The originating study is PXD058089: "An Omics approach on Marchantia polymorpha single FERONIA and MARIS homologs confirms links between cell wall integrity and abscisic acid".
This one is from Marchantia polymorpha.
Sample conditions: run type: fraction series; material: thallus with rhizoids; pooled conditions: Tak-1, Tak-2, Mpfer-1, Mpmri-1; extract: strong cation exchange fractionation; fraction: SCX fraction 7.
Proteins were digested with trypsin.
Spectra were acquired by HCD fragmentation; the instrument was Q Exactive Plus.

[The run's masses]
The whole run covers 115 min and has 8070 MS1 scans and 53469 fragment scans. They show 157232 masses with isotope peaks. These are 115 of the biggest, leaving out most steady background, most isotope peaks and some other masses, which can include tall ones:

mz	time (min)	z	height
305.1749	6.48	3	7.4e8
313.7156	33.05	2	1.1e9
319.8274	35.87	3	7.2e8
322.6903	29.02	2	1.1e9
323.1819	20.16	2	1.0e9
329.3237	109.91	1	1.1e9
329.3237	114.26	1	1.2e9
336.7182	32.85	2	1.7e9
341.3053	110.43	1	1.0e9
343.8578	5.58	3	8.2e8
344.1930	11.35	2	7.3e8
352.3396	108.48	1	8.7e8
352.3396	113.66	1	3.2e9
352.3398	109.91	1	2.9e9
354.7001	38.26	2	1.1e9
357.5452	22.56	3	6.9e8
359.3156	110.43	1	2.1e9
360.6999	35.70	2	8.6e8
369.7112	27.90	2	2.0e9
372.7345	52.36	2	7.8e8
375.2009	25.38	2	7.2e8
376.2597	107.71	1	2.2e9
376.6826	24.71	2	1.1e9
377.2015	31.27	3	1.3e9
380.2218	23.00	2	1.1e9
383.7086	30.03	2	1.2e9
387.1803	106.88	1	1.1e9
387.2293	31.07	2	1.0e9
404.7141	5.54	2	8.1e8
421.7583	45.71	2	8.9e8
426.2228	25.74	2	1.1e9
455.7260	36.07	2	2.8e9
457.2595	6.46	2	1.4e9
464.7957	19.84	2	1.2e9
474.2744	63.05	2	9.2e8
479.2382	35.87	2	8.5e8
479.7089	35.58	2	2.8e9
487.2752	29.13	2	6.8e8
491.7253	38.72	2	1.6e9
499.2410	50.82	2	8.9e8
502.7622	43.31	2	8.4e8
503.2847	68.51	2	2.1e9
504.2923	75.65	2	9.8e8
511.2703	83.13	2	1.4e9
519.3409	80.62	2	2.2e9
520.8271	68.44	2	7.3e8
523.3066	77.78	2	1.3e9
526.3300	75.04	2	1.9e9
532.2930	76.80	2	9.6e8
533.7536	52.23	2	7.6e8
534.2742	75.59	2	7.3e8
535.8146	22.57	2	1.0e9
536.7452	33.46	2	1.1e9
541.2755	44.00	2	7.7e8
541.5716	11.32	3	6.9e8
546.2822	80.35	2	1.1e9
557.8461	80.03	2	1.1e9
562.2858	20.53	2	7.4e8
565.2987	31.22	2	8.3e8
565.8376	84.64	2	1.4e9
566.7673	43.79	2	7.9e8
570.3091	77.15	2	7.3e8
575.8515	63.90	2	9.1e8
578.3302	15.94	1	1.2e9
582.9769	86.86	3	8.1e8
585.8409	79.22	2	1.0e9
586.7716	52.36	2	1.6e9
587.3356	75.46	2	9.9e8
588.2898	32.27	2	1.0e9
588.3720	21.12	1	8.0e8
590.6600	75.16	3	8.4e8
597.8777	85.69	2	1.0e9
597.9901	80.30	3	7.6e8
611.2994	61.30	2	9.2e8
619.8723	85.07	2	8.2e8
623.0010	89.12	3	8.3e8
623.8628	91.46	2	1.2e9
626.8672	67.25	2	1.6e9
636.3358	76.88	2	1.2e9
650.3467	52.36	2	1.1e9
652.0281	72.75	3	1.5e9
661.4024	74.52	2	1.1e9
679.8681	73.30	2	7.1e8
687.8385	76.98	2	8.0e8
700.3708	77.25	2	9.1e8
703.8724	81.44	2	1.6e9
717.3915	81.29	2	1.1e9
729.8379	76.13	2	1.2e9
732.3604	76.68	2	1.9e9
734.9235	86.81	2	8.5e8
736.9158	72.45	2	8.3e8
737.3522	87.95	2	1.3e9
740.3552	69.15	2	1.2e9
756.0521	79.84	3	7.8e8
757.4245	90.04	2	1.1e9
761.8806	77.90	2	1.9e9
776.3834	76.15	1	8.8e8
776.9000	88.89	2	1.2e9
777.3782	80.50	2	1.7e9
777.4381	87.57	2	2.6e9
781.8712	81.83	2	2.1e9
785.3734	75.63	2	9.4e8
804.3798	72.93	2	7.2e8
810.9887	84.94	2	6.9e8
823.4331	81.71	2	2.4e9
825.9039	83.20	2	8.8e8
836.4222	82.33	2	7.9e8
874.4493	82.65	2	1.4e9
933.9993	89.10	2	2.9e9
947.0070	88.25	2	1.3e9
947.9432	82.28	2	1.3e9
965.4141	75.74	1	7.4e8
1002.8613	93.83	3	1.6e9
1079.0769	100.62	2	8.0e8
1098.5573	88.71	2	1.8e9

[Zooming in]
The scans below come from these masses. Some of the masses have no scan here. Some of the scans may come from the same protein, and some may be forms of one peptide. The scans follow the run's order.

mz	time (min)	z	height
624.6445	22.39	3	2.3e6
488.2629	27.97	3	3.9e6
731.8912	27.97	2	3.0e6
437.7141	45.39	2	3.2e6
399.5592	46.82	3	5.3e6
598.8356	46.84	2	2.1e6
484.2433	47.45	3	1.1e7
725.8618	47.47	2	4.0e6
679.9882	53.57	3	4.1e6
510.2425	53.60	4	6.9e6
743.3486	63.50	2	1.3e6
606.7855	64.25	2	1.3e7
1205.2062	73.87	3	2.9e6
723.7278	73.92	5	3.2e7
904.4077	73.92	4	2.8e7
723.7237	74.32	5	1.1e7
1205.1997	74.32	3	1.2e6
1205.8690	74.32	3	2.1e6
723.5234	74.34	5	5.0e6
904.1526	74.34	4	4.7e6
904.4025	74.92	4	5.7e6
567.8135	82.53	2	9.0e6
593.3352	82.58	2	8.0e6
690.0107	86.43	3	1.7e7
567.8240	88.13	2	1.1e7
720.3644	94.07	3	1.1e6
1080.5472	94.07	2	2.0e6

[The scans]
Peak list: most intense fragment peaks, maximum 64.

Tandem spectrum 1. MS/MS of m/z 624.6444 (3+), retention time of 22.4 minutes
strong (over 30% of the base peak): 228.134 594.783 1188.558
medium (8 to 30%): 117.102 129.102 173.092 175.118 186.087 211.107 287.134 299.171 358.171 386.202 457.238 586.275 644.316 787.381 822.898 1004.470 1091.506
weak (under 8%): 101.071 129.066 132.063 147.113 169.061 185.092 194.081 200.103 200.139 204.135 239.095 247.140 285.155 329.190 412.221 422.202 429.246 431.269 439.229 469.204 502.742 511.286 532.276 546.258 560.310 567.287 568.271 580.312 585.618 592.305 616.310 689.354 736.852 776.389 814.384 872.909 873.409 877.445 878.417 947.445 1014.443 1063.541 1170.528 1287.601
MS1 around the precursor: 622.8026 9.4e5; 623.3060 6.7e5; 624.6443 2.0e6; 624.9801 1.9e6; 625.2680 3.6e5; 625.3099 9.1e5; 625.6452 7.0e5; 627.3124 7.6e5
Assignment: VQATGQVPSGGNSEEQKR
Match confidence: almost certain, 99%
From: threonine--tRNA ligase (Mp_1g23020, A0AAF6ATB1)
Marked peaks:
y(11)++	594.783
y(11)+	1188.558
b(2)+	228.134
y(16)++	822.898
b(2)-NH3+	211.107
int. TGQ	287.134
y(12)++	644.316
int. GQ	186.087
int. QATG	358.171
b(3)+	299.171
y(10)+	1091.506
y(1)+	175.118
b(5)+	457.238
y(15)++	787.381
y(11)-NH3++	586.275
y(9)+	1004.470
int. EQK	386.202
int. AT	173.092
y(10)++	546.258
y(14)++	736.852
int. QVPS	412.221
a(5)+	429.246
y(9)++	502.742
b(5)-H2O+	439.229
imm. Q	101.071
y(7)-NH3+	873.409
y(16)-NH3++	814.384
a(2)+	200.139
int. GQV	285.155
y(6)+	776.389
y(5)+	689.354
b(6)-NH3+	568.271
y(3)+	431.269
y(17)-NH3++	878.417
b(6)-H2O+	567.287
int. PS	185.092
y(8)+	947.445
int. QA	200.103
y(4)+	560.310

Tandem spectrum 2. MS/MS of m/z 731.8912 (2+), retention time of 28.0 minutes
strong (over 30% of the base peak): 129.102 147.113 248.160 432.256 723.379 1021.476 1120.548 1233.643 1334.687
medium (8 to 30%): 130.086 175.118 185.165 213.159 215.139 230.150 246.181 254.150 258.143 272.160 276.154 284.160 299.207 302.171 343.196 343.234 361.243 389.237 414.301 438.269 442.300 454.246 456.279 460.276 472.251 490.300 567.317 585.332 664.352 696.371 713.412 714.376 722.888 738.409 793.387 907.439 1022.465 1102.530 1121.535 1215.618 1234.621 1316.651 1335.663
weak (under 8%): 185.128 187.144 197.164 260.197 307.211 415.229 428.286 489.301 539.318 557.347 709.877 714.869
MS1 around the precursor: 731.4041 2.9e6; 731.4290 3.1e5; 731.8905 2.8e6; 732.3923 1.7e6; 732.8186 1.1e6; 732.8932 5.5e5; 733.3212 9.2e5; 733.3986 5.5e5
Assignment: KTIVNNESSEITK
Match confidence: almost certain, 99%
From: GST C-terminal domain-containing protein (AXG93_369s1470, A0A176VTV8)
Marked peaks:
y(1)-H2O+	129.102
y(9)+	1021.476
y(2)+	248.160
y(10)+	1120.548
y(1)+	147.113
prec-NH3++	723.379
y(12)+	1334.687
y(11)+	1233.643
b(10)+	1102.530
b(2)+	230.150
prec-H2O++	722.888
int. IV-CO	185.165
y(8)+	907.439
y(6)+	664.352
b(11)+	1215.618
y(1)-NH3+	130.086
int. IV	213.159
b(4)+	442.300
b(12)+	1316.651
y(3)+	361.243
b(3)+	343.234
y(7)+	793.387
int. TI	215.139
b(5)-NH3+	539.318
int. TI-CO	187.144

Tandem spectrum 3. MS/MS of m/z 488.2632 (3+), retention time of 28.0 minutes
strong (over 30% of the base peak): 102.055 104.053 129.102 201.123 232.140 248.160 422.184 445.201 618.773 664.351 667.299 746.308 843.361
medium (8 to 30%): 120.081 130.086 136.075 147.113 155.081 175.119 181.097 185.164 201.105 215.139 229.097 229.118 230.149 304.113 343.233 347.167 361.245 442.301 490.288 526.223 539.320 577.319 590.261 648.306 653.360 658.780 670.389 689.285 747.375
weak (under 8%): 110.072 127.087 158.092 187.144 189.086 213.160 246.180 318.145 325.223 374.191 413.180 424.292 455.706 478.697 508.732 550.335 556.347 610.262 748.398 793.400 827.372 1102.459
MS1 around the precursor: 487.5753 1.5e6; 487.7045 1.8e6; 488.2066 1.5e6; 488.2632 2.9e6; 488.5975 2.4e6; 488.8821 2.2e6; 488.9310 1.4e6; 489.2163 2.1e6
Same neutral mass as scan 2, at another charge and at about the same time. Shared peaks include that scan's b(2)+, b(3)+, b(4)+, y(1)+, y(2)+, y(3)+, y(6)+ and y(7)+.
Assignment: KTIVNNESSEITK
Match confidence: almost certain, 99%
From: GST C-terminal domain-containing protein (AXG93_369s1470, A0A176VTV8)
Marked peaks:
y(6)+	664.351
y(1)-H2O+	129.102
imm. E	102.055
y(2)+	248.160
y(5)+	577.319
y(1)+	147.113
b(3)+	343.233
b(4)+	442.301
b(6)-NH3+	653.360
y(3)+	361.245
y(1)-NH3+	130.086
b(6)+	670.389
b(5)-NH3+	539.320
b(2)+	230.149
y(4)+	490.288
int. ESS	304.113
y(7)+	793.400
b(5)+	556.347
b(4)-H2O+	424.292
b(3)-H2O+	325.223

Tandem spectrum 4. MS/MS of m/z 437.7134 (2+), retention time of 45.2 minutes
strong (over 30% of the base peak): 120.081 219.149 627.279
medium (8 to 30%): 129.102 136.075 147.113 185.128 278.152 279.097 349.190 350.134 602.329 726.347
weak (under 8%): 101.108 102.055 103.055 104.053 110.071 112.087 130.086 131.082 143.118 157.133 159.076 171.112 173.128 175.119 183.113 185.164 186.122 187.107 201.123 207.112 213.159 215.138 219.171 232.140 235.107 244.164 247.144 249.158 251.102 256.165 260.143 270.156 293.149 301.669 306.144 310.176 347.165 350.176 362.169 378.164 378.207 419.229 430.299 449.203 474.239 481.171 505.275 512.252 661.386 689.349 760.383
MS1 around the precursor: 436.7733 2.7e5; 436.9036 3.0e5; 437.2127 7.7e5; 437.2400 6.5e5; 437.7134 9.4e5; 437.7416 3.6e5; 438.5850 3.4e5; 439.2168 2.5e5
Assignment: FVDYAMK isolated at M+1
Match confidence: almost certain, 99%
From: threonine--tRNA ligase (Mp_1g23020, A0AAF6ATB1)
Marked peaks:
imm. F	120.081
a(2)+	219.149
y(5)+	627.279
int. DYA	350.134
y(1)+	147.113
y(1)-H2O+	129.102
y(2)+	278.152
y(6)+	726.347
int. DY	279.097
y(3)+	349.190
imm. Y	136.075
y(4)+	512.252
y(1)-NH3+	130.086
b(2)+	247.144
int. DY-CO	251.102
imm. M	104.053
int. YA	235.107
int. VDYA	449.203
int. DYAM	481.171
y(2)-H2O+	260.143
b(3)+	362.169
int. VDY	378.164
int. YA-CO	207.112
imm. K	101.108

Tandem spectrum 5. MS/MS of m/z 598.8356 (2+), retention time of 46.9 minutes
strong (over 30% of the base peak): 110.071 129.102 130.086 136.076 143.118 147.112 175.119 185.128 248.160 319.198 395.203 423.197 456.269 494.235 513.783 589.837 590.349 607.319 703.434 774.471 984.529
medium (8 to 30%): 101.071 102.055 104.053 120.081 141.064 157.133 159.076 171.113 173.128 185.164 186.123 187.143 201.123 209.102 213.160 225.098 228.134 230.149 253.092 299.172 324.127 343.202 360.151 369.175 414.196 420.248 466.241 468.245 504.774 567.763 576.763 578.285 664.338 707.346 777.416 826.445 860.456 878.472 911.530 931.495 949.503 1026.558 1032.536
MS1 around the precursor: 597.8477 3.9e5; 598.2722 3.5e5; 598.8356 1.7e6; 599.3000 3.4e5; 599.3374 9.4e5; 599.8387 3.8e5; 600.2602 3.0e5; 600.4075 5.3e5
Assignment: GLDHAIGLTATK
Match confidence: almost certain, 99%
From: GST C-terminal domain-containing protein (AXG93_369s1470, A0A176VTV8)
Marked peaks:
y(1)-H2O+	129.102
y(9)++	456.269
y(1)+	147.112
y(8)+	774.471
y(7)+	703.434
b(5)+	494.235
y(2)+	248.160
y(6)+	590.349
imm. H	110.071
a(2)+	143.118
y(10)++	513.783
y(1)-NH3+	130.086
b(6)+	607.319
a(4)+	395.203
b(4)+	423.197
int. AI	185.128
y(3)+	319.198
b(8)+	777.416
b(2)+	171.113
y(4)+	420.248
a(5)+	466.241
b(10)-H2O+	931.495
int. AI-CO	157.133
int. DH	253.092
y(2)-H2O+	230.149
b(7)+	664.338
b(9)-H2O+	860.456
int. HA	209.102
b(9)+	878.472
b(10)+	949.503
int. DH-CO	225.098
int. DHA	324.127
y(9)+	911.530
b(11)-H2O+	1032.536
y(10)+	1026.558
y(10)-H2O++	504.774

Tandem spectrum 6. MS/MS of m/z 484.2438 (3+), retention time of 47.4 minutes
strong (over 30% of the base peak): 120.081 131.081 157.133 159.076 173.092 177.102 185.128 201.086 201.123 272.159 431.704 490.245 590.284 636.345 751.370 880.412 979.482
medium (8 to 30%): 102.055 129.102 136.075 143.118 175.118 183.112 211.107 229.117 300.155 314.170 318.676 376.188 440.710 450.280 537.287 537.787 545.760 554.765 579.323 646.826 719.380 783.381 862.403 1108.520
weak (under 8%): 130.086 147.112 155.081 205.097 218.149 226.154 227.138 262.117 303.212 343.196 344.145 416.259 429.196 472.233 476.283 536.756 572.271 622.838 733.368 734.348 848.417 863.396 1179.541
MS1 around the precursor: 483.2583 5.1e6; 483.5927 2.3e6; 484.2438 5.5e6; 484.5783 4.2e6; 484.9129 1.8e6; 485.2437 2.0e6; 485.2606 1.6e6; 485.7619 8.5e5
Assignment: SAIAEVEN(deam)GEFKR
Match confidence: almost certain, 99%
From: GST C-terminal domain-containing protein (AXG93_369s1470, A0A176VTV8)
Marked peaks:
y(6)+	751.370
a(2)+	131.081
y(7)+	880.412
int. AE	201.086
int. AI-CO	157.133
b(2)+	159.076
y(5)+	636.345
y(10)++	590.284
imm. F	120.081
int. AI	185.128
int. EV-CO	201.123
y(8)+	979.482
int. AE-CO	173.092
b(3)+	272.159
y(8)++	490.245
y(7)-H2O++	431.704
y(1)+	175.118
y(9)-H2O++	545.760
int. EV	229.117
y(6)++	376.188
y(9)++	554.765
imm. E	102.055
y(7)++	440.710
int. AEV	300.155
int. IAE	314.170
y(4)+	579.323
y(3)+	450.280
y(5)++	318.676
y(7)-H2O+	862.403
int. EV-H2O	211.107
y(11)++	646.826
y(9)+	1108.520
y(6)-NH3+	734.348
y(2)+	303.212
int. AEVE	429.196
b(4)+	343.196
int. VEN(deam)	344.145

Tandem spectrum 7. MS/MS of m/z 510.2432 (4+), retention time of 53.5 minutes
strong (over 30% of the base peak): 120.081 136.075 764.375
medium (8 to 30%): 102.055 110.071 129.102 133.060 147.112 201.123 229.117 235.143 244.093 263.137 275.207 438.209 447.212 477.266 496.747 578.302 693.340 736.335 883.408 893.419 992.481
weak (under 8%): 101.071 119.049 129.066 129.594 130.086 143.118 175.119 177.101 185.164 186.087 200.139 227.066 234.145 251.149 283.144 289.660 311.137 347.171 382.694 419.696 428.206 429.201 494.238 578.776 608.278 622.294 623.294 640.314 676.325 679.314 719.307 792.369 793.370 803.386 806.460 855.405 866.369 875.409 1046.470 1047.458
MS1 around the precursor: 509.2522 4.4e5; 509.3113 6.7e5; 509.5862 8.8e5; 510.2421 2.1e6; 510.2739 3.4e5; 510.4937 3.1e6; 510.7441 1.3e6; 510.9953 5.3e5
Assignment: DQLHNAGFYVEADTSDKK
Match confidence: almost certain, 99%
From: threonine--tRNA ligase (Mp_1g23020, A0AAF6ATB1)
Marked peaks:
imm. Y	136.075
imm. F	120.081
y(7)+	764.375
y(8)+	893.419
int. YV-CO	235.143
y(1)-H2O+	129.102
y(2)+	275.207
y(8)-H2O++	438.209
b(7)+	736.335
imm. E	102.055
y(6)+	693.340
b(8)+	883.408
y(9)++	496.747
y(1)+	147.112
int. VE-CO	201.123
int. VE	229.117
imm. H	110.071
y(8)++	447.212
b(2)+	244.093
y(9)+	992.481
int. YV	263.137
y(4)+	477.266
y(8)-H2O+	875.409
int. FY-CO	283.144
y(5)++	289.660
y(7)++	382.694
b(7)-NH3+	719.307
b(9)+	1046.470
b(2)-NH3+	227.066
imm. Q	101.071
y(6)++	347.171
y(1)-NH3+	130.086
b(8)-NH3+	866.369
b(5)+	608.278
b(6)+	679.314
y(2)-NH3++	129.594
a(8)+	855.405
int. NA	186.087
int. AG	129.066
int. LH	251.149
b(4)+	494.238
int. FY	311.137

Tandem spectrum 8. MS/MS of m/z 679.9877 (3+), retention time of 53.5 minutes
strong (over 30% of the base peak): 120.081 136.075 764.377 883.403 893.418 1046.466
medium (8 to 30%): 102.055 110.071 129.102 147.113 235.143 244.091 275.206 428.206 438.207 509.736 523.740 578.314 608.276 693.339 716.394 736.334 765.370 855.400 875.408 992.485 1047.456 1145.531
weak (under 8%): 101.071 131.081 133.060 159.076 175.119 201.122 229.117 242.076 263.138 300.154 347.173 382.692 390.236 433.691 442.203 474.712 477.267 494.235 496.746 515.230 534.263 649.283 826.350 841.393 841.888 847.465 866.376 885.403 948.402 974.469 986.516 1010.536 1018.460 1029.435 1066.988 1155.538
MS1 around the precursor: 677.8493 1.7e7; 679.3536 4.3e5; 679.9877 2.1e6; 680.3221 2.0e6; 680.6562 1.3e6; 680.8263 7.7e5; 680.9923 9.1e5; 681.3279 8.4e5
The same neutral mass as scan 7, at another charge and at about the same time. Shared peaks include that scan's y(4)+, y(6)+, y(6)++, y(7)+, y(7)++, y(8)+, y(9)+ and y(9)++.
Assignment: DQLHNAGFYVEADTSDKK
Match confidence: almost certain, 99%
From: threonine--tRNA ligase (Mp_1g23020, A0AAF6ATB1)
Marked peaks:
imm. Y	136.075
b(8)+	883.403
y(8)+	893.418
b(9)+	1046.466
y(7)+	764.377
imm. F	120.081
y(9)+	992.485
y(2)+	275.206
b(7)+	736.334
y(6)+	693.339
y(1)-H2O+	129.102
y(5)+	578.314
y(8)-H2O+	875.408
y(8)-H2O++	438.207
b(2)+	244.091
int. YV-CO	235.143
imm. H	110.071
b(10)+	1145.531
b(5)+	608.276
y(1)+	147.113
b(9)++	523.740
imm. E	102.055
y(9)++	496.746
b(4)+	494.235
int. VE	229.117
int. VE-CO	201.122
b(8)-NH3+	866.376
imm. Q	101.071
int. YV	263.138
y(4)+	477.267
y(10)+	1155.538
y(3)+	390.236
y(15)++ isotope	841.888
y(6)++	347.173
b(8)++	442.203
y(15)++	841.393
b(9)-NH3+	1029.435
y(7)++	382.692
int. VEA	300.154
b(8)-NH3++	433.691
y(9)-H2O+	974.469

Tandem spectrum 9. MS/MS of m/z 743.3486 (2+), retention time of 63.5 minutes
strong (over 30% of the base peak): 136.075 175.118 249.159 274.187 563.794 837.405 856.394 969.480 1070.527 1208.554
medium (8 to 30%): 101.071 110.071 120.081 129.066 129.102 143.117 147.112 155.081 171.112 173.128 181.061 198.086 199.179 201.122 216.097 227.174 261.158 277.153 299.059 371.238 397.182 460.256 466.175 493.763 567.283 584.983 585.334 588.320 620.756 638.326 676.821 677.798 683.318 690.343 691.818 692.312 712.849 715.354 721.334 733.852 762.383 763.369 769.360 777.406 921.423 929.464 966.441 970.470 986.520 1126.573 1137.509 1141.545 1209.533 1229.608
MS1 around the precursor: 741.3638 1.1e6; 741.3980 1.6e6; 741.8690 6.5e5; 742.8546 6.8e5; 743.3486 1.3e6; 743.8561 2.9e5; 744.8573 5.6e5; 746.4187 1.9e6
Assignment: YIAGNEFTEADVR isolated at M+1
Match confidence: more likely than not, 70%
Also possible: YIAGN(deam)EFTEADVR (less likely, 15%)
Deamidation and a 13C precursor both add about 1 Da.
From: GST C-terminal domain-containing protein (AXG93_369s1470, A0A176VTV8)
Marked peaks for the first candidate:
a(2)+	249.159
imm. Y	136.075
y(1)+	175.118
y(2)+	274.187
y(11)+	1208.554
y(7)+	837.405
b(2)+	277.153
y(10)+	1137.509
imm. F	120.081
y(6)+	690.343
y(8)+	966.441
y(4)+	460.256
prec-H2O++	733.852

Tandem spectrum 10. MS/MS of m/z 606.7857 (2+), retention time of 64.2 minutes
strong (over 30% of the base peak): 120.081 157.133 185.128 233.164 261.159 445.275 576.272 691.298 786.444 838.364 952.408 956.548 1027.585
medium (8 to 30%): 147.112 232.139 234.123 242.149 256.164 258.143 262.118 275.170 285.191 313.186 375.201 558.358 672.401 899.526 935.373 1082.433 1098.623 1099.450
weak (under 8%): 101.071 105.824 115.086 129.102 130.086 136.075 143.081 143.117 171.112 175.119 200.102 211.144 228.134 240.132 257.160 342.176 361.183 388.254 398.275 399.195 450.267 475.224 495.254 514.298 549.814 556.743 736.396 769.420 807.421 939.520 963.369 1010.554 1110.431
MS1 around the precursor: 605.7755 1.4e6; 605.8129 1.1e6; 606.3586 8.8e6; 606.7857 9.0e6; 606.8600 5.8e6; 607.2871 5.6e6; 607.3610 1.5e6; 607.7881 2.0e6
Assignment: IFNFDTNEGR
Match confidence: almost certain, 99%
From: threonine--tRNA ligase (Mp_1g23020, A0AAF6ATB1)
Marked peaks:
y(8)+	952.408
a(2)+	233.164
imm. F	120.081
y(6)+	691.298
y(7)+	838.364
y(5)+	576.272
b(2)+	261.159
int. FN	262.118
y(8)-NH3+	935.373
b(3)+	375.201
int. FN-CO	234.123
y(2)+	232.139
y(4)+	475.224
y(1)+	175.119
y(3)+	361.183
Further peaks fit a co-eluting peptide: IAAGLNNLGIQK (2+), giving y(1)+ 147.112, b(2)+ 185.128, b(3)+ 256.164, y(2)+ 275.170, b(4)+ 313.186, y(3)+ 388.254, y(4)+ 445.275, y(5)+ 558.358, y(6)+ 672.401, y(7)+ 786.444, y(8)+ 899.526, y(9)+ 956.548, y(10)+ 1027.585, y(11)+ 1098.623

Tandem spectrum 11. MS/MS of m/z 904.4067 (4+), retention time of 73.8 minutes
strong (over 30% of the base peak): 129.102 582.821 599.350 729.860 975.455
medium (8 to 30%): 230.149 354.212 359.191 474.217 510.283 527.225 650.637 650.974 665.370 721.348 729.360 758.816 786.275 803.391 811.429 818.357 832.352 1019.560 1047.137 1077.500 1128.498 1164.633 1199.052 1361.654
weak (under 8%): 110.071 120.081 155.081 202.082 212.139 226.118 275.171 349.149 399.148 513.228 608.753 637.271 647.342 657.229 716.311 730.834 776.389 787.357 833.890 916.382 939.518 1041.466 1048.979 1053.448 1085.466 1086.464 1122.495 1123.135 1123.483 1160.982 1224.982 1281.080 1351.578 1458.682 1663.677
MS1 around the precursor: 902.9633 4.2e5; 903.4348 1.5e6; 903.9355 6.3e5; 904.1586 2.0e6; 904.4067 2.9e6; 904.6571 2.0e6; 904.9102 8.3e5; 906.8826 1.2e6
Assignment: TKEDPTDEHYGWGFPADDEEEPGAKPDPLNGAK isolated at M+2
Match confidence: almost certain, 99%
From: GST C-terminal domain-containing protein (AXG93_369s1470, A0A176VTV8)
Marked peaks:
y(1)-H2O+	129.102
y(19)++	975.455
y(6)+	599.350
y(12)++	582.821
b(2)+	230.149
b(4)+	474.217
y(8)+	811.429
b(14)++	832.352
y(12)+	1164.633
y(29)+++	1047.137
y(19)+++ isotope	650.974
y(21)++	1077.500
y(31)+++	1128.498
y(19)+++	650.637
b(13)++	758.816
y(23)++	1199.052
b(3)+	359.191
int. PGAK	354.212
b(9)++	527.225
b(7)+	787.357
b(9)+	1053.448
b(2)-H2O+	212.139
int. PADD	399.148
imm. F	120.081
int. PADDEE	657.229
y(3)+	275.171
b(11)++	637.271
y(16)++	833.890
b(10)++	608.753
b(21)++	1224.982
y(20)++	1048.979
int. PGA	226.118
b(8)+	916.382
imm. H	110.071
y(13)++	647.342
y(9)+	939.518
b(14)+	1663.677
y(30)+++	1085.466
int. PG	155.081
y(15)++	776.389

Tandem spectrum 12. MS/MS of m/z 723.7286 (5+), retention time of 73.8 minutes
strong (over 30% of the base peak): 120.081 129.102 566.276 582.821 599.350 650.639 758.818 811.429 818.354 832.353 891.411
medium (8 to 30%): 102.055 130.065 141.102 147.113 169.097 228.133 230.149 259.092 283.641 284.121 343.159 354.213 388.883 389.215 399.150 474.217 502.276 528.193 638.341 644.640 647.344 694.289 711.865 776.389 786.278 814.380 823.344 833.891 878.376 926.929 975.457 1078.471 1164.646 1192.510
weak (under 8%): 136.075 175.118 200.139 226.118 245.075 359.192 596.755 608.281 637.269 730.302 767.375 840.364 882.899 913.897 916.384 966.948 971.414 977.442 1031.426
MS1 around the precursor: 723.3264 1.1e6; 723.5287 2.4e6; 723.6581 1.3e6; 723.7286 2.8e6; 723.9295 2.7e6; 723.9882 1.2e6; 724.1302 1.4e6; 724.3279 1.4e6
Assignment: TKEDPTDEHYGWGFPADDEEEPGAKPDPLNGAK isolated at M+2
Match confidence: almost certain, 99%
From: GST C-terminal domain-containing protein (AXG93_369s1470, A0A176VTV8)
Marked peaks:
y(12)++	582.821
b(14)++	832.353
imm. F	120.081
b(13)++	758.818
y(19)+++	650.639
y(6)+	599.350
y(1)-H2O+	129.102
y(17)++	891.411
y(8)+	811.429
y(14)++	711.865
int. PAD	284.121
y(18)++	926.929
y(19)++	975.457
int. PADD	399.150
b(4)+	474.217
imm. E	102.055
y(16)++	833.891
int. PGAK	354.213
int. PA-CO	141.102
int. PA	169.097
b(2)+	230.149
y(15)++	776.389
y(4)+	389.215
y(12)+++	388.883
y(13)++	647.344
b(14)-H2O++	823.344
int. EE	259.092
y(13)-H2O++	638.341
int. LN	228.133
int. PADDE	528.193
y(1)+	147.113
int. ED	245.075
b(12)++	730.302
y(15)-H2O++	767.375
int. PGA	226.118
b(8)+	916.384
b(18)++	1031.426
y(2)-H2O+	200.139
y(19)-NH3++	966.948
imm. Y	136.075
b(11)++	637.269
b(3)+	359.192
y(17)-NH3++	882.899

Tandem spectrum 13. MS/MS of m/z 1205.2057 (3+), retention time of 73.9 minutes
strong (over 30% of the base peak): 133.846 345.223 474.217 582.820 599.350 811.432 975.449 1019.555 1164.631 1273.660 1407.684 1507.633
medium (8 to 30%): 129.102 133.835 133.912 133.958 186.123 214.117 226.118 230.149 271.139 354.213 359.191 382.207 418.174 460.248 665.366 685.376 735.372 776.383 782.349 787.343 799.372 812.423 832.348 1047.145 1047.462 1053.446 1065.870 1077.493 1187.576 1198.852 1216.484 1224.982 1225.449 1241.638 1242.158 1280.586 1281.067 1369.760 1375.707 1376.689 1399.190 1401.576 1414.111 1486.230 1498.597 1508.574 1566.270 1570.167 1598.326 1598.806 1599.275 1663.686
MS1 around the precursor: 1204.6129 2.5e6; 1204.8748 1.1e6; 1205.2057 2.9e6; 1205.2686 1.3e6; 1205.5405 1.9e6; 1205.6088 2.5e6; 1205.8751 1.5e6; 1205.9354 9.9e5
Assignment: TKEDPTDEHYGWGFPADDEEEPGAKPDPLNGAK isolated at M+1
Match confidence: highly likely, 90%
From: GST C-terminal domain-containing protein (AXG93_369s1470, A0A176VTV8)
Marked peaks:
y(6)+	599.350
y(12)+	1164.631
y(12)++	582.820
y(19)++	975.449
y(8)+	811.432
b(27)++	1507.633
b(4)+	474.217
b(21)++	1224.982
y(1)-H2O+	129.102
b(14)+	1663.686
b(7)+	787.343
int. PLNG	382.207
prec-H2O+++	1198.852
int. PGAK	354.213
b(2)+	230.149
b(14)++	832.348
b(21)-NH3++	1216.484
int. PGA	226.118
b(9)+	1053.446
y(21)++	1077.493
b(13)-H2O+	1498.597
b(25)++	1401.576
y(15)++	776.383
b(3)+	359.191
y(24)++	1280.586

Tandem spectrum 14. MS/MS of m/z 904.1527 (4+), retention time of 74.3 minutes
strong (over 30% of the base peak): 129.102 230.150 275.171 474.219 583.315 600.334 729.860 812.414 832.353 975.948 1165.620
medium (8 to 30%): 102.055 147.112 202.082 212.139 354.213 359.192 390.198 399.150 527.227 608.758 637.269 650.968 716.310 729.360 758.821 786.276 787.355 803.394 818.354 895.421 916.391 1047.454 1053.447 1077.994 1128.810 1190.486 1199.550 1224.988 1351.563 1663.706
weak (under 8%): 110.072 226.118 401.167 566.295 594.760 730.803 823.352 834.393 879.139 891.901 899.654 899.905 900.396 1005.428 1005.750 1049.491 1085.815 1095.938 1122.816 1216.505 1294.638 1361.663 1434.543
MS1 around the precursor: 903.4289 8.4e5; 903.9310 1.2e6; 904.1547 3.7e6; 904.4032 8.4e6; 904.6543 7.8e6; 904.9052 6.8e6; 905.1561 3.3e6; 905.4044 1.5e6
Assignment: TKEDPTDEHYGWGFPADDEEEPGAKPDPLN(deam)GAK
Match confidence: almost certain, 99%
From: GST C-terminal domain-containing protein (AXG93_369s1470, A0A176VTV8)
Marked peaks:
y(1)-H2O+	129.102
y(19)++	975.948
y(6)+	600.334
y(12)++	583.315
b(14)++	832.353
b(2)+	230.150
y(3)+	275.171
y(8)+	812.414
b(4)+	474.219
y(12)+	1165.620
y(29)+++	1047.454
y(4)+	390.198
y(31)+++	1128.810
y(19)+++	650.968
y(21)++	1077.994
b(3)+	359.192
b(13)++	758.821
int. PGAK	354.213
y(23)++	1199.550
b(11)++	637.269
b(9)+	1053.447
int. PADD	399.150
y(1)+	147.112
b(21)++	1224.988
b(9)++	527.227
b(2)-H2O+	212.139
imm. E	102.055
b(14)+	1663.706
b(8)+	916.391
b(10)++	608.758
int. PGAKPD	566.295
prec-H2O++++ isotope	899.905
imm. H	110.072
y(20)++	1049.491
y(17)++	891.901
int. PGA	226.118
y(16)++	834.393
b(19)++	1095.938
b(14)-H2O++	823.352
prec-H2O++++	899.654
b(27)+++	1005.428
b(10)+	1216.505

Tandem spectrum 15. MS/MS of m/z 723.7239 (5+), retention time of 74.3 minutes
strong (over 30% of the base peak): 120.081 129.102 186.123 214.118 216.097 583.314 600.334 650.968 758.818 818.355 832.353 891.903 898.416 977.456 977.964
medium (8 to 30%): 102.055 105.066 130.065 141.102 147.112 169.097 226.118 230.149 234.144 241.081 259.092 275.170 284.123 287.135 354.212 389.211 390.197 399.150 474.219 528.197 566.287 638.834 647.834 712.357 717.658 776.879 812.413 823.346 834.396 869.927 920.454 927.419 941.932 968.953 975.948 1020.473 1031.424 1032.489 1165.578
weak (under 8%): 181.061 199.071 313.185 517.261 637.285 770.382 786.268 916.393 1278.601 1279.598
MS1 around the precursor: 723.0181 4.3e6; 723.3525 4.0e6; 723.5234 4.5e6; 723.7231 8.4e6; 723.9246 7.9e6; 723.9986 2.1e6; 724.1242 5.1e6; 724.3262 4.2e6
Assignment: TKEDPTDEHYGWGFPADDEEEPGAKPDPLN(deam)GAK isolated at M+1
Match confidence: highly likely, 90%
From: GST C-terminal domain-containing protein (AXG93_369s1470, A0A176VTV8)
Marked peaks:
y(12)++	583.314
b(14)++	832.353
b(13)++	758.818
imm. F	120.081
y(19)+++	650.968
y(1)-H2O+	129.102
y(6)+	600.334
y(17)++	891.903
y(8)+	812.413
y(16)++	834.396
y(3)+	275.170
int. PADD	399.150
int. PA	169.097
y(14)++	712.357
y(4)+	390.197
int. PA-CO	141.102
int. PAD	284.123
imm. E	102.055
y(18)++	927.419
y(19)++	975.948
int. PGAK	354.212
b(4)+	474.219
y(12)+++	389.211
y(13)-H2O++	638.834
b(2)+	230.149
b(14)-H2O++	823.346
int. EE	259.092
y(1)+	147.112
y(13)++	647.834
b(18)++	1031.424
y(15)++	776.879
int. EE-H2O	241.081
int. PGA	226.118
b(8)+	916.393

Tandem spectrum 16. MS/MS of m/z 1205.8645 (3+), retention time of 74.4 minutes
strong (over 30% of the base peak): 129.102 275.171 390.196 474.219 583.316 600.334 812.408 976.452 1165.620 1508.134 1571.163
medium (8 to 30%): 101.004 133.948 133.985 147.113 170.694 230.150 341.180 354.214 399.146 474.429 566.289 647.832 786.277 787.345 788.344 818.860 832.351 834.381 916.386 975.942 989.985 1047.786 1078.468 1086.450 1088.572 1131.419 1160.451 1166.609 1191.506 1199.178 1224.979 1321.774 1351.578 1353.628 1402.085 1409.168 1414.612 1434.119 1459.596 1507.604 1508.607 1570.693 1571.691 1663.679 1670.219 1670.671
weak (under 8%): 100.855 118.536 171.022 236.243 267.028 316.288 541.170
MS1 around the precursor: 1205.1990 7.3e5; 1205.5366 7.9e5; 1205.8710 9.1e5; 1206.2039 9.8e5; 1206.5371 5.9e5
Assignment: TKEDPTDEHYGWGFPADDEEEPGAKPDPLN(deam)GAK isolated at M+2
Match confidence: highly likely, 90%
From: GST C-terminal domain-containing protein (AXG93_369s1470, A0A176VTV8)
Marked peaks:
y(6)+	600.334
y(3)+	275.171
y(4)+	390.196
y(12)+	1165.620
y(1)-H2O+	129.102
y(19)++ isotope	976.452
b(4)+	474.219
y(8)+	812.408
y(12)++	583.316
b(21)++	1224.979
y(19)++	975.942
prec-H2O+++	1199.178
b(27)++	1507.604
b(8)+	916.386
int. PGAK	354.214
b(14)++	832.351
b(14)+	1663.679
int. PGAKPD	566.289
y(1)+	147.113
b(30)++	1670.219
b(12)+	1459.596
y(13)++	647.832
b(7)+ isotope	788.344
b(2)+	230.150
b(20)++	1160.451
b(3)-H2O+	341.180
y(29)++	1570.693
y(16)++	834.381
b(7)+	787.345
int. PADD	399.146

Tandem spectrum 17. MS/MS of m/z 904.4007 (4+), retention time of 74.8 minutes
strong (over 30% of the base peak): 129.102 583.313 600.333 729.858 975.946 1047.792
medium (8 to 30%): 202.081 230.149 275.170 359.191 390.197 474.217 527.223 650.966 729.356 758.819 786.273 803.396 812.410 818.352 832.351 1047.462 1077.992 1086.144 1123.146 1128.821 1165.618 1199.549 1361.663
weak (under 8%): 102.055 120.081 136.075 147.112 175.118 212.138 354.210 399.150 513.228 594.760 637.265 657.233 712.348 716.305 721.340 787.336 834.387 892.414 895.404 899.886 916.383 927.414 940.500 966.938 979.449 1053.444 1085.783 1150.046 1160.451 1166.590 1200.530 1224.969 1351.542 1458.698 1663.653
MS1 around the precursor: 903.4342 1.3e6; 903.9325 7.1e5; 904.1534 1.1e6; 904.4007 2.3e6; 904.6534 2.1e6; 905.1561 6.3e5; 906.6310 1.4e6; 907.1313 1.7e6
Assignment: TKEDPTDEHYGWGFPADDEEEPGAKPDPLN(deam)GAK isolated at M+1
Match confidence: highly likely, 90%
From: GST C-terminal domain-containing protein (AXG93_369s1470, A0A176VTV8)
Marked peaks:
y(1)-H2O+	129.102
y(19)++	975.946
y(12)++	583.313
y(6)+	600.333
y(29)+++ isotope	1047.792
y(3)+	275.170
y(8)+	812.410
b(2)+	230.149
b(14)++	832.351
b(4)+	474.217
y(12)+	1165.618
y(21)++	1077.992
y(31)+++	1128.821
y(29)+++	1047.462
y(19)+++	650.966
y(23)++	1199.549
b(3)+	359.191
b(13)++	758.819
b(9)++	527.223
y(4)+	390.197
int. PGAK	354.210
b(9)+	1053.444
b(7)+	787.336
imm. F	120.081
int. PADD	399.150
b(11)++	637.265
b(2)-H2O+	212.138
y(9)+	940.500
y(16)++	834.387
prec-NH3++++	899.886
y(1)+	147.112
imm. E	102.055
imm. Y	136.075
y(19)-H2O++	966.938
int. PADDEE	657.233
b(20)++	1160.451
y(14)++	712.348
b(8)+	916.383
y(18)++	927.414

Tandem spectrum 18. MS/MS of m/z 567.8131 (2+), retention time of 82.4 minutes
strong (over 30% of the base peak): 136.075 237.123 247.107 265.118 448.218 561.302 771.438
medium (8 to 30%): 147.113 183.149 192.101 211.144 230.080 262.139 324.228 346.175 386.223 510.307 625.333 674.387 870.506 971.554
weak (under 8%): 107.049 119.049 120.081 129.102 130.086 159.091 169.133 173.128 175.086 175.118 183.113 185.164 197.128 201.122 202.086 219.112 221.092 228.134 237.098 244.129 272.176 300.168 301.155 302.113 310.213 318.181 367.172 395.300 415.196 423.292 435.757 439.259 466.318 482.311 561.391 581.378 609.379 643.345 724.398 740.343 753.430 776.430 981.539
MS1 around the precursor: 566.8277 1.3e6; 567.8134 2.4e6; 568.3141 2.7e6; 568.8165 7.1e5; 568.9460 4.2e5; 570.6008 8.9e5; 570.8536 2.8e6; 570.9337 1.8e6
Assignment: YTVPILWDK
Match confidence: almost certain, 99%
From: GST C-terminal domain-containing protein (AXG93_369s1470, A0A176VTV8)
Marked peaks:
b(2)-H2O+	247.107
y(6)+	771.438
imm. Y	136.075
a(2)+	237.123
b(2)+	265.118
y(3)+	448.218
y(4)+	561.302
y(6)++	386.223
int. PIL	324.228
y(7)+	870.506
b(3)-H2O+	346.175
int. PI	211.144
int. PI-CO	183.149
int. PILWD	625.333
y(2)+	262.139
y(1)+	147.113
y(5)+	674.387
y(8)+	971.554
int. PILW	510.307
y(1)-H2O+	129.102
int. LWD	415.196
int. TV-CO	173.128
y(1)-NH3+	130.086
y(7)++	435.757
int. LW	300.168
int. TV-H2O	183.113
int. TV	201.122
int. VPI	310.213
y(6)-H2O+	753.430
imm. W	159.091
int. VP	197.128
int. WD	302.113
int. LW-CO	272.176
y(2)-H2O+	244.129
int. VP-CO	169.133

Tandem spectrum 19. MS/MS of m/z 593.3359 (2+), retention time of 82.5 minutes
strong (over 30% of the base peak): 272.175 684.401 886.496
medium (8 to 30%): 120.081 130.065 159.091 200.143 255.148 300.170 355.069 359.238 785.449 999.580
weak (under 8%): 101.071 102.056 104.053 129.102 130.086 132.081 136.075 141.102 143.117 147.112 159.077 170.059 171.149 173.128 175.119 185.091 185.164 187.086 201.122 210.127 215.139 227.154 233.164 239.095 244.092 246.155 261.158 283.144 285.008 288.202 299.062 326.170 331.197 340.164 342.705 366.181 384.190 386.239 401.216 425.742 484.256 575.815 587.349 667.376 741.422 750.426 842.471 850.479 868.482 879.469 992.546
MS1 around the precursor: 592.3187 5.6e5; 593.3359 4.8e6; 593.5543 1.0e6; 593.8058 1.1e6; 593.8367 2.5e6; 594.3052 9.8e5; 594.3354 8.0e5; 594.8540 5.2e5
Assignment: WITTPLDIAR
Match confidence: almost certain, 99%
From: threonine--tRNA ligase (Mp_1g23020, A0AAF6ATB1)
Marked peaks:
y(8)+	886.496
a(2)+	272.175
y(6)+	684.401
imm. W	159.091
y(7)+	785.449
b(2)+	300.170
y(9)+	999.580
y(3)+	359.238
y(6)++	342.705
y(1)+	175.119
b(3)+	401.216
int. IT	215.139
int. PLD	326.170
y(8)-H2O+	868.482
b(4)-H2O+	484.256
y(6)-NH3+	667.376
y(2)+	246.155
y(5)+	587.349

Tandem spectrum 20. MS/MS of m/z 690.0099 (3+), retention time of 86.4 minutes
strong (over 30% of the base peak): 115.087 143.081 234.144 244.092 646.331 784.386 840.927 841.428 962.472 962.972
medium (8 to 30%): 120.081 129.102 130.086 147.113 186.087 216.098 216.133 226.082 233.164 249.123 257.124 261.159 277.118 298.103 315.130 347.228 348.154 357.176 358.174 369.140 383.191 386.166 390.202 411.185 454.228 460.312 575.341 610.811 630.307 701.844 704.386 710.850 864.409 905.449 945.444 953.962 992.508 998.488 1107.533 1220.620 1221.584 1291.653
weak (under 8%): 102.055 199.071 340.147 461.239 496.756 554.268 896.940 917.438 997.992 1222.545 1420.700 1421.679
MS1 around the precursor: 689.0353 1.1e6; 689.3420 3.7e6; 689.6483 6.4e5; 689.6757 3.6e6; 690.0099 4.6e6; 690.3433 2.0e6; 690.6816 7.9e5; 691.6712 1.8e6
Assignment: AANELFEALDKC(cam)EDILSK isolated at M+2
Match confidence: almost certain, 99%
From: GST C-terminal domain-containing protein (AXG93_369s1470, A0A176VTV8)
Marked peaks:
a(2)+	115.087
y(13)++	784.386
b(2)+	143.081
y(2)+	234.144
y(14)++ isotope	841.428
int. NE	244.092
y(14)++	840.927
y(16)++ isotope	962.972
y(16)++	962.472
y(1)-H2O+	129.102
y(12)++	710.850
b(3)+	257.124
y(3)+	347.228
imm. F	120.081
int. NEL	357.176
y(1)+	147.113
y(9)+	1107.533
y(15)++	905.449
y(4)+	460.312
int. NE-CO	216.098
b(4)+	386.166
y(7)+	864.409
int. NE-H2O	226.082
int. FE	277.118
y(8)+	992.508
y(11)+	1291.653
int. FEA	348.154
int. AN	186.087
y(10)+	1220.620
int. ANE	315.130
y(16)-NH3++	953.962
y(2)-H2O+	216.133
a(4)+	358.174
y(12)-H2O++	701.844
y(6)+	704.386
int. LF-CO	233.164
y(1)-NH3+	130.086
y(17)++ isotope	998.488
y(5)+	575.341
int. LF	261.159
y(10)++	610.811
int. FE-CO	249.123
int. ELF	390.202
b(4)-NH3+	369.140
y(9)++	554.268
imm. E	102.055
int. LFEA	461.239
y(15)-NH3++	896.940
y(12)+	1420.700
y(17)++	997.992
y(8)++	496.756

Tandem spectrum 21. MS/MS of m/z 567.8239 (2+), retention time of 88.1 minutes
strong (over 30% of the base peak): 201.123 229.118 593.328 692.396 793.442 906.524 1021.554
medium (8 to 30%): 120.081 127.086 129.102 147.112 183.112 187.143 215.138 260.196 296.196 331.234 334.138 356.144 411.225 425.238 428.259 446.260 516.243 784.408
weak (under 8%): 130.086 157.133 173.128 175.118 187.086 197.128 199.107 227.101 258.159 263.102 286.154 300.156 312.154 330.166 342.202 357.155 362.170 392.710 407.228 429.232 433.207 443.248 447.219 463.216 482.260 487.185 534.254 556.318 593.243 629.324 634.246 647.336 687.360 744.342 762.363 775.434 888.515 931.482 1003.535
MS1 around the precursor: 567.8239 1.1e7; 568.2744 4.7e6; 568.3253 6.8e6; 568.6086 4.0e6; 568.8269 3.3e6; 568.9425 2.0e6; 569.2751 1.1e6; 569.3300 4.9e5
Assignment: IDITVFDALK
Match confidence: almost certain, 99%
From: threonine--tRNA ligase (Mp_1g23020, A0AAF6ATB1)
Marked peaks:
y(7)+	793.442
b(2)+	229.118
a(2)+	201.123
y(8)+	906.524
y(9)+	1021.554
y(6)+	692.396
y(5)+	593.328
y(3)+	331.234
imm. F	120.081
y(4)+	446.260
y(1)+	147.112
int. FDA	334.138
int. IT	215.138
int. IT-CO	187.143
y(2)+	260.196
y(1)-H2O+	129.102
b(4)-H2O+	425.238
int. DIT-H2O	312.154
int. DIT	330.166
b(3)+	342.202
int. IT-H2O	197.128
b(4)+	443.248
int. VFDA	433.207
int. TVFD	463.216
y(1)-NH3+	130.086
int. VFD	362.170
int. DAL	300.156
y(9)-H2O+	1003.535
int. FDAL	447.219
int. FD	263.102
y(4)-NH3+	429.232
y(8)-H2O+	888.515
y(7)-H2O+	775.434
Further peaks fit a co-eluting peptide: VWPEEMFPMQPVGR (3+), giving y(1)+ 175.118, b(2)+ 286.154, y(4)+ 428.259, y(5)+ 556.318, y(6)+ 687.360, y(7)+ 784.408, y(8)+ 931.482

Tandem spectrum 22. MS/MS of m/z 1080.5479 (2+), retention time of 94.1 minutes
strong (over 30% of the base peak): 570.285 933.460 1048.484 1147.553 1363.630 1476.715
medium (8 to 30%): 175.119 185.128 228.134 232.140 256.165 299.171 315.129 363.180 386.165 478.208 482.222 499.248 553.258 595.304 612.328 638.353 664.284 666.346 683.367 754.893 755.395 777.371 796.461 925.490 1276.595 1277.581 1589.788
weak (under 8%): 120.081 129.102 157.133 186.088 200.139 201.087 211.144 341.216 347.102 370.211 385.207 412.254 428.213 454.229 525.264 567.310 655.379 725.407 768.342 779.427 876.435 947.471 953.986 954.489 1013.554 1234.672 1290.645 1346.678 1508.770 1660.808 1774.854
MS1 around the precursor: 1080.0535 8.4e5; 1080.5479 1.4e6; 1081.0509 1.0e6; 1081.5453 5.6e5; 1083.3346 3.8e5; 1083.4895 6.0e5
Assignment: ALAENALISEVN(deam)GVLWDMGR isolated at M+1
Match confidence: highly likely, 90%
From: threonine--tRNA ligase (Mp_1g23020, A0AAF6ATB1)
Marked peaks:
y(12)+	1363.630
y(9)+	1048.484
y(8)+	933.460
y(13)+	1476.715
y(10)+	1147.553
b(6)+	570.285
y(3)+	363.180
b(7)+	683.367
b(7)-NH3+	666.346
b(6)-NH3+	553.258
y(14)+	1589.788
y(11)+	1276.595
y(4)+	478.208
y(6)+	777.371
b(5)+	499.248
b(2)+	185.128
b(5)-NH3+	482.222
y(5)+	664.284
int. AEN	315.129
y(2)+	232.140
y(1)+	175.119
int. NAL	299.171
b(3)+	256.165
b(8)+	796.461
int. AENA	386.165
y(15)+	1660.808
a(2)+	157.133
int. AE	201.087
b(8)-NH3+	779.427
y(7)+	876.435
int. NALI	412.254
int. LAEN	428.213
y(16)+	1774.854
int. NA	186.088
a(7)+	655.379
b(4)+	385.207

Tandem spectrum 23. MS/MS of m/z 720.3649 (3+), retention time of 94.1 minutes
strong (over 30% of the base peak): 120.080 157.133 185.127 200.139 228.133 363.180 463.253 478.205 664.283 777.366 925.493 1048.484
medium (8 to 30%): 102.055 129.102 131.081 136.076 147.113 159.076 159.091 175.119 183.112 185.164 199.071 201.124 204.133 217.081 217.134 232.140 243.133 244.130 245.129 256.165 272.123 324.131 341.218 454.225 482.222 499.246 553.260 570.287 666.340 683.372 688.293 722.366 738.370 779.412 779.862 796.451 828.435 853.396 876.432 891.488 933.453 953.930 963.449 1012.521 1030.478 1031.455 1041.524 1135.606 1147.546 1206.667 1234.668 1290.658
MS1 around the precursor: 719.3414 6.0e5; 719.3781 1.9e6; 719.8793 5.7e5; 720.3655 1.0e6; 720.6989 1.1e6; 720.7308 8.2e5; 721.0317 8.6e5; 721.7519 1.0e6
Assignment: ALAENALISEVN(deam)GVLWDMGR
Match confidence: highly likely, 90%
From: threonine--tRNA ligase (Mp_1g23020, A0AAF6ATB1)
Marked peaks:
y(9)+	1048.484
y(6)+	777.366
y(5)+	664.283
y(3)+	363.180
a(2)+	157.133
y(4)+	478.205
b(2)+	185.127
imm. E	102.055
y(10)+	1147.546
int. SE	217.081
b(7)+	683.372
b(6)+	570.287
y(8)+	933.453
y(1)+	175.119
int. VN(deam)G	272.123
b(7)-NH3+	666.340
b(8)-NH3+	779.412
imm. W	159.091
b(8)+	796.451
y(7)+	876.432
b(6)-NH3+	553.260
y(5)-NH3++	324.131
y(2)+	232.140
b(5)+	499.246
int. SE-H2O	199.071
int. IS	201.124
y(9)-NH3+	1031.455
b(5)-NH3+	482.222
b(3)+	256.165
y(9)-H2O+	1030.478
int. IS-H2O	183.112
b(10)+	1012.521

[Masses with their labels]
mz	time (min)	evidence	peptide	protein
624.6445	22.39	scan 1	VQATGQVPSGGNSEEQKR	threonine--tRNA ligase (A0AAF6ATB1)
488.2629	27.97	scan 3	KTIVNNESSEITK	GST C-terminal domain-containing protein (A0A176VTV8)
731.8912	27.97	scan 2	KTIVNNESSEITK	GST C-terminal domain-containing protein (A0A176VTV8)
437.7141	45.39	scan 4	FVDYAMK isolated at M+1	threonine--tRNA ligase (A0AAF6ATB1)
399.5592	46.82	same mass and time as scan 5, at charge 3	GLDHAIGLTATK	GST C-terminal domain-containing protein (A0A176VTV8)
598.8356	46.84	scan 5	GLDHAIGLTATK	GST C-terminal domain-containing protein (A0A176VTV8)
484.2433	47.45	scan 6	SAIAEVEN(deam)GEFKR	GST C-terminal domain-containing protein (A0A176VTV8)
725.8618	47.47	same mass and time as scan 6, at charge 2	SAIAEVEN(deam)GEFKR	GST C-terminal domain-containing protein (A0A176VTV8)
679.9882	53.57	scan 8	DQLHNAGFYVEADTSDKK	threonine--tRNA ligase (A0AAF6ATB1)
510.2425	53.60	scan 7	DQLHNAGFYVEADTSDKK	threonine--tRNA ligase (A0AAF6ATB1)
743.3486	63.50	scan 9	YIAGNEFTEADVR isolated at M+1 (uncertain)	GST C-terminal domain-containing protein (A0A176VTV8)
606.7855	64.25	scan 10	IFNFDTNEGR	threonine--tRNA ligase (A0AAF6ATB1)
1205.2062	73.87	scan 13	TKEDPTDEHYGWGFPADDEEEPGAKPDPLNGAK isolated at M+1	GST C-terminal domain-containing protein (A0A176VTV8)
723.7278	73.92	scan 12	TKEDPTDEHYGWGFPADDEEEPGAKPDPLNGAK isolated at M+2	GST C-terminal domain-containing protein (A0A176VTV8)
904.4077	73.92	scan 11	TKEDPTDEHYGWGFPADDEEEPGAKPDPLNGAK isolated at M+2	GST C-terminal domain-containing protein (A0A176VTV8)
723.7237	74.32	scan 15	TKEDPTDEHYGWGFPADDEEEPGAKPDPLN(deam)GAK isolated at M+1	GST C-terminal domain-containing protein (A0A176VTV8)
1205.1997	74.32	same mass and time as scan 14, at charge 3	TKEDPTDEHYGWGFPADDEEEPGAKPDPLN(deam)GAK	GST C-terminal domain-containing protein (A0A176VTV8)
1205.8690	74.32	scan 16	TKEDPTDEHYGWGFPADDEEEPGAKPDPLN(deam)GAK isolated at M+2	GST C-terminal domain-containing protein (A0A176VTV8)
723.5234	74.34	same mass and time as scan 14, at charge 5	TKEDPTDEHYGWGFPADDEEEPGAKPDPLN(deam)GAK	GST C-terminal domain-containing protein (A0A176VTV8)
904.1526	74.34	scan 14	TKEDPTDEHYGWGFPADDEEEPGAKPDPLN(deam)GAK	GST C-terminal domain-containing protein (A0A176VTV8)
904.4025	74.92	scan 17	TKEDPTDEHYGWGFPADDEEEPGAKPDPLN(deam)GAK isolated at M+1	GST C-terminal domain-containing protein (A0A176VTV8)
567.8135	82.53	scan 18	YTVPILWDK	GST C-terminal domain-containing protein (A0A176VTV8)
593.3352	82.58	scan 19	WITTPLDIAR	threonine--tRNA ligase (A0AAF6ATB1)
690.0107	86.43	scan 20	AANELFEALDKC(cam)EDILSK isolated at M+2	GST C-terminal domain-containing protein (A0A176VTV8)
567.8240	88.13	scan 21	IDITVFDALK	threonine--tRNA ligase (A0AAF6ATB1)
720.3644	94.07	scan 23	ALAENALISEVN(deam)GVLWDMGR	threonine--tRNA ligase (A0AAF6ATB1)
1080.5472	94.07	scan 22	ALAENALISEVN(deam)GVLWDMGR isolated at M+1	threonine--tRNA ligase (A0AAF6ATB1)

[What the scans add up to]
- Scans 1, 4, 7, 8, 10, 19, 21, 22 and 23: 7 peptides of threonine--tRNA ligase (Mp_1g23020, A0AAF6ATB1). These scans cover residues 43-60, 103-112, 117-136, 146-155, 551-560, 637-643 and 646-663 of its 722 residues.
- Scans 2, 3, 5, 6, 9, 11, 12, 13, 14, 15, 16, 17, 18 and 20: 7 peptides of GST C-terminal domain-containing protein (AXG93_369s1470, A0A176VTV8). These scans cover residues 56-68, 114-125, 131-163, 180-188, 191-203, 259-276 and 279-291 of its 381 residues.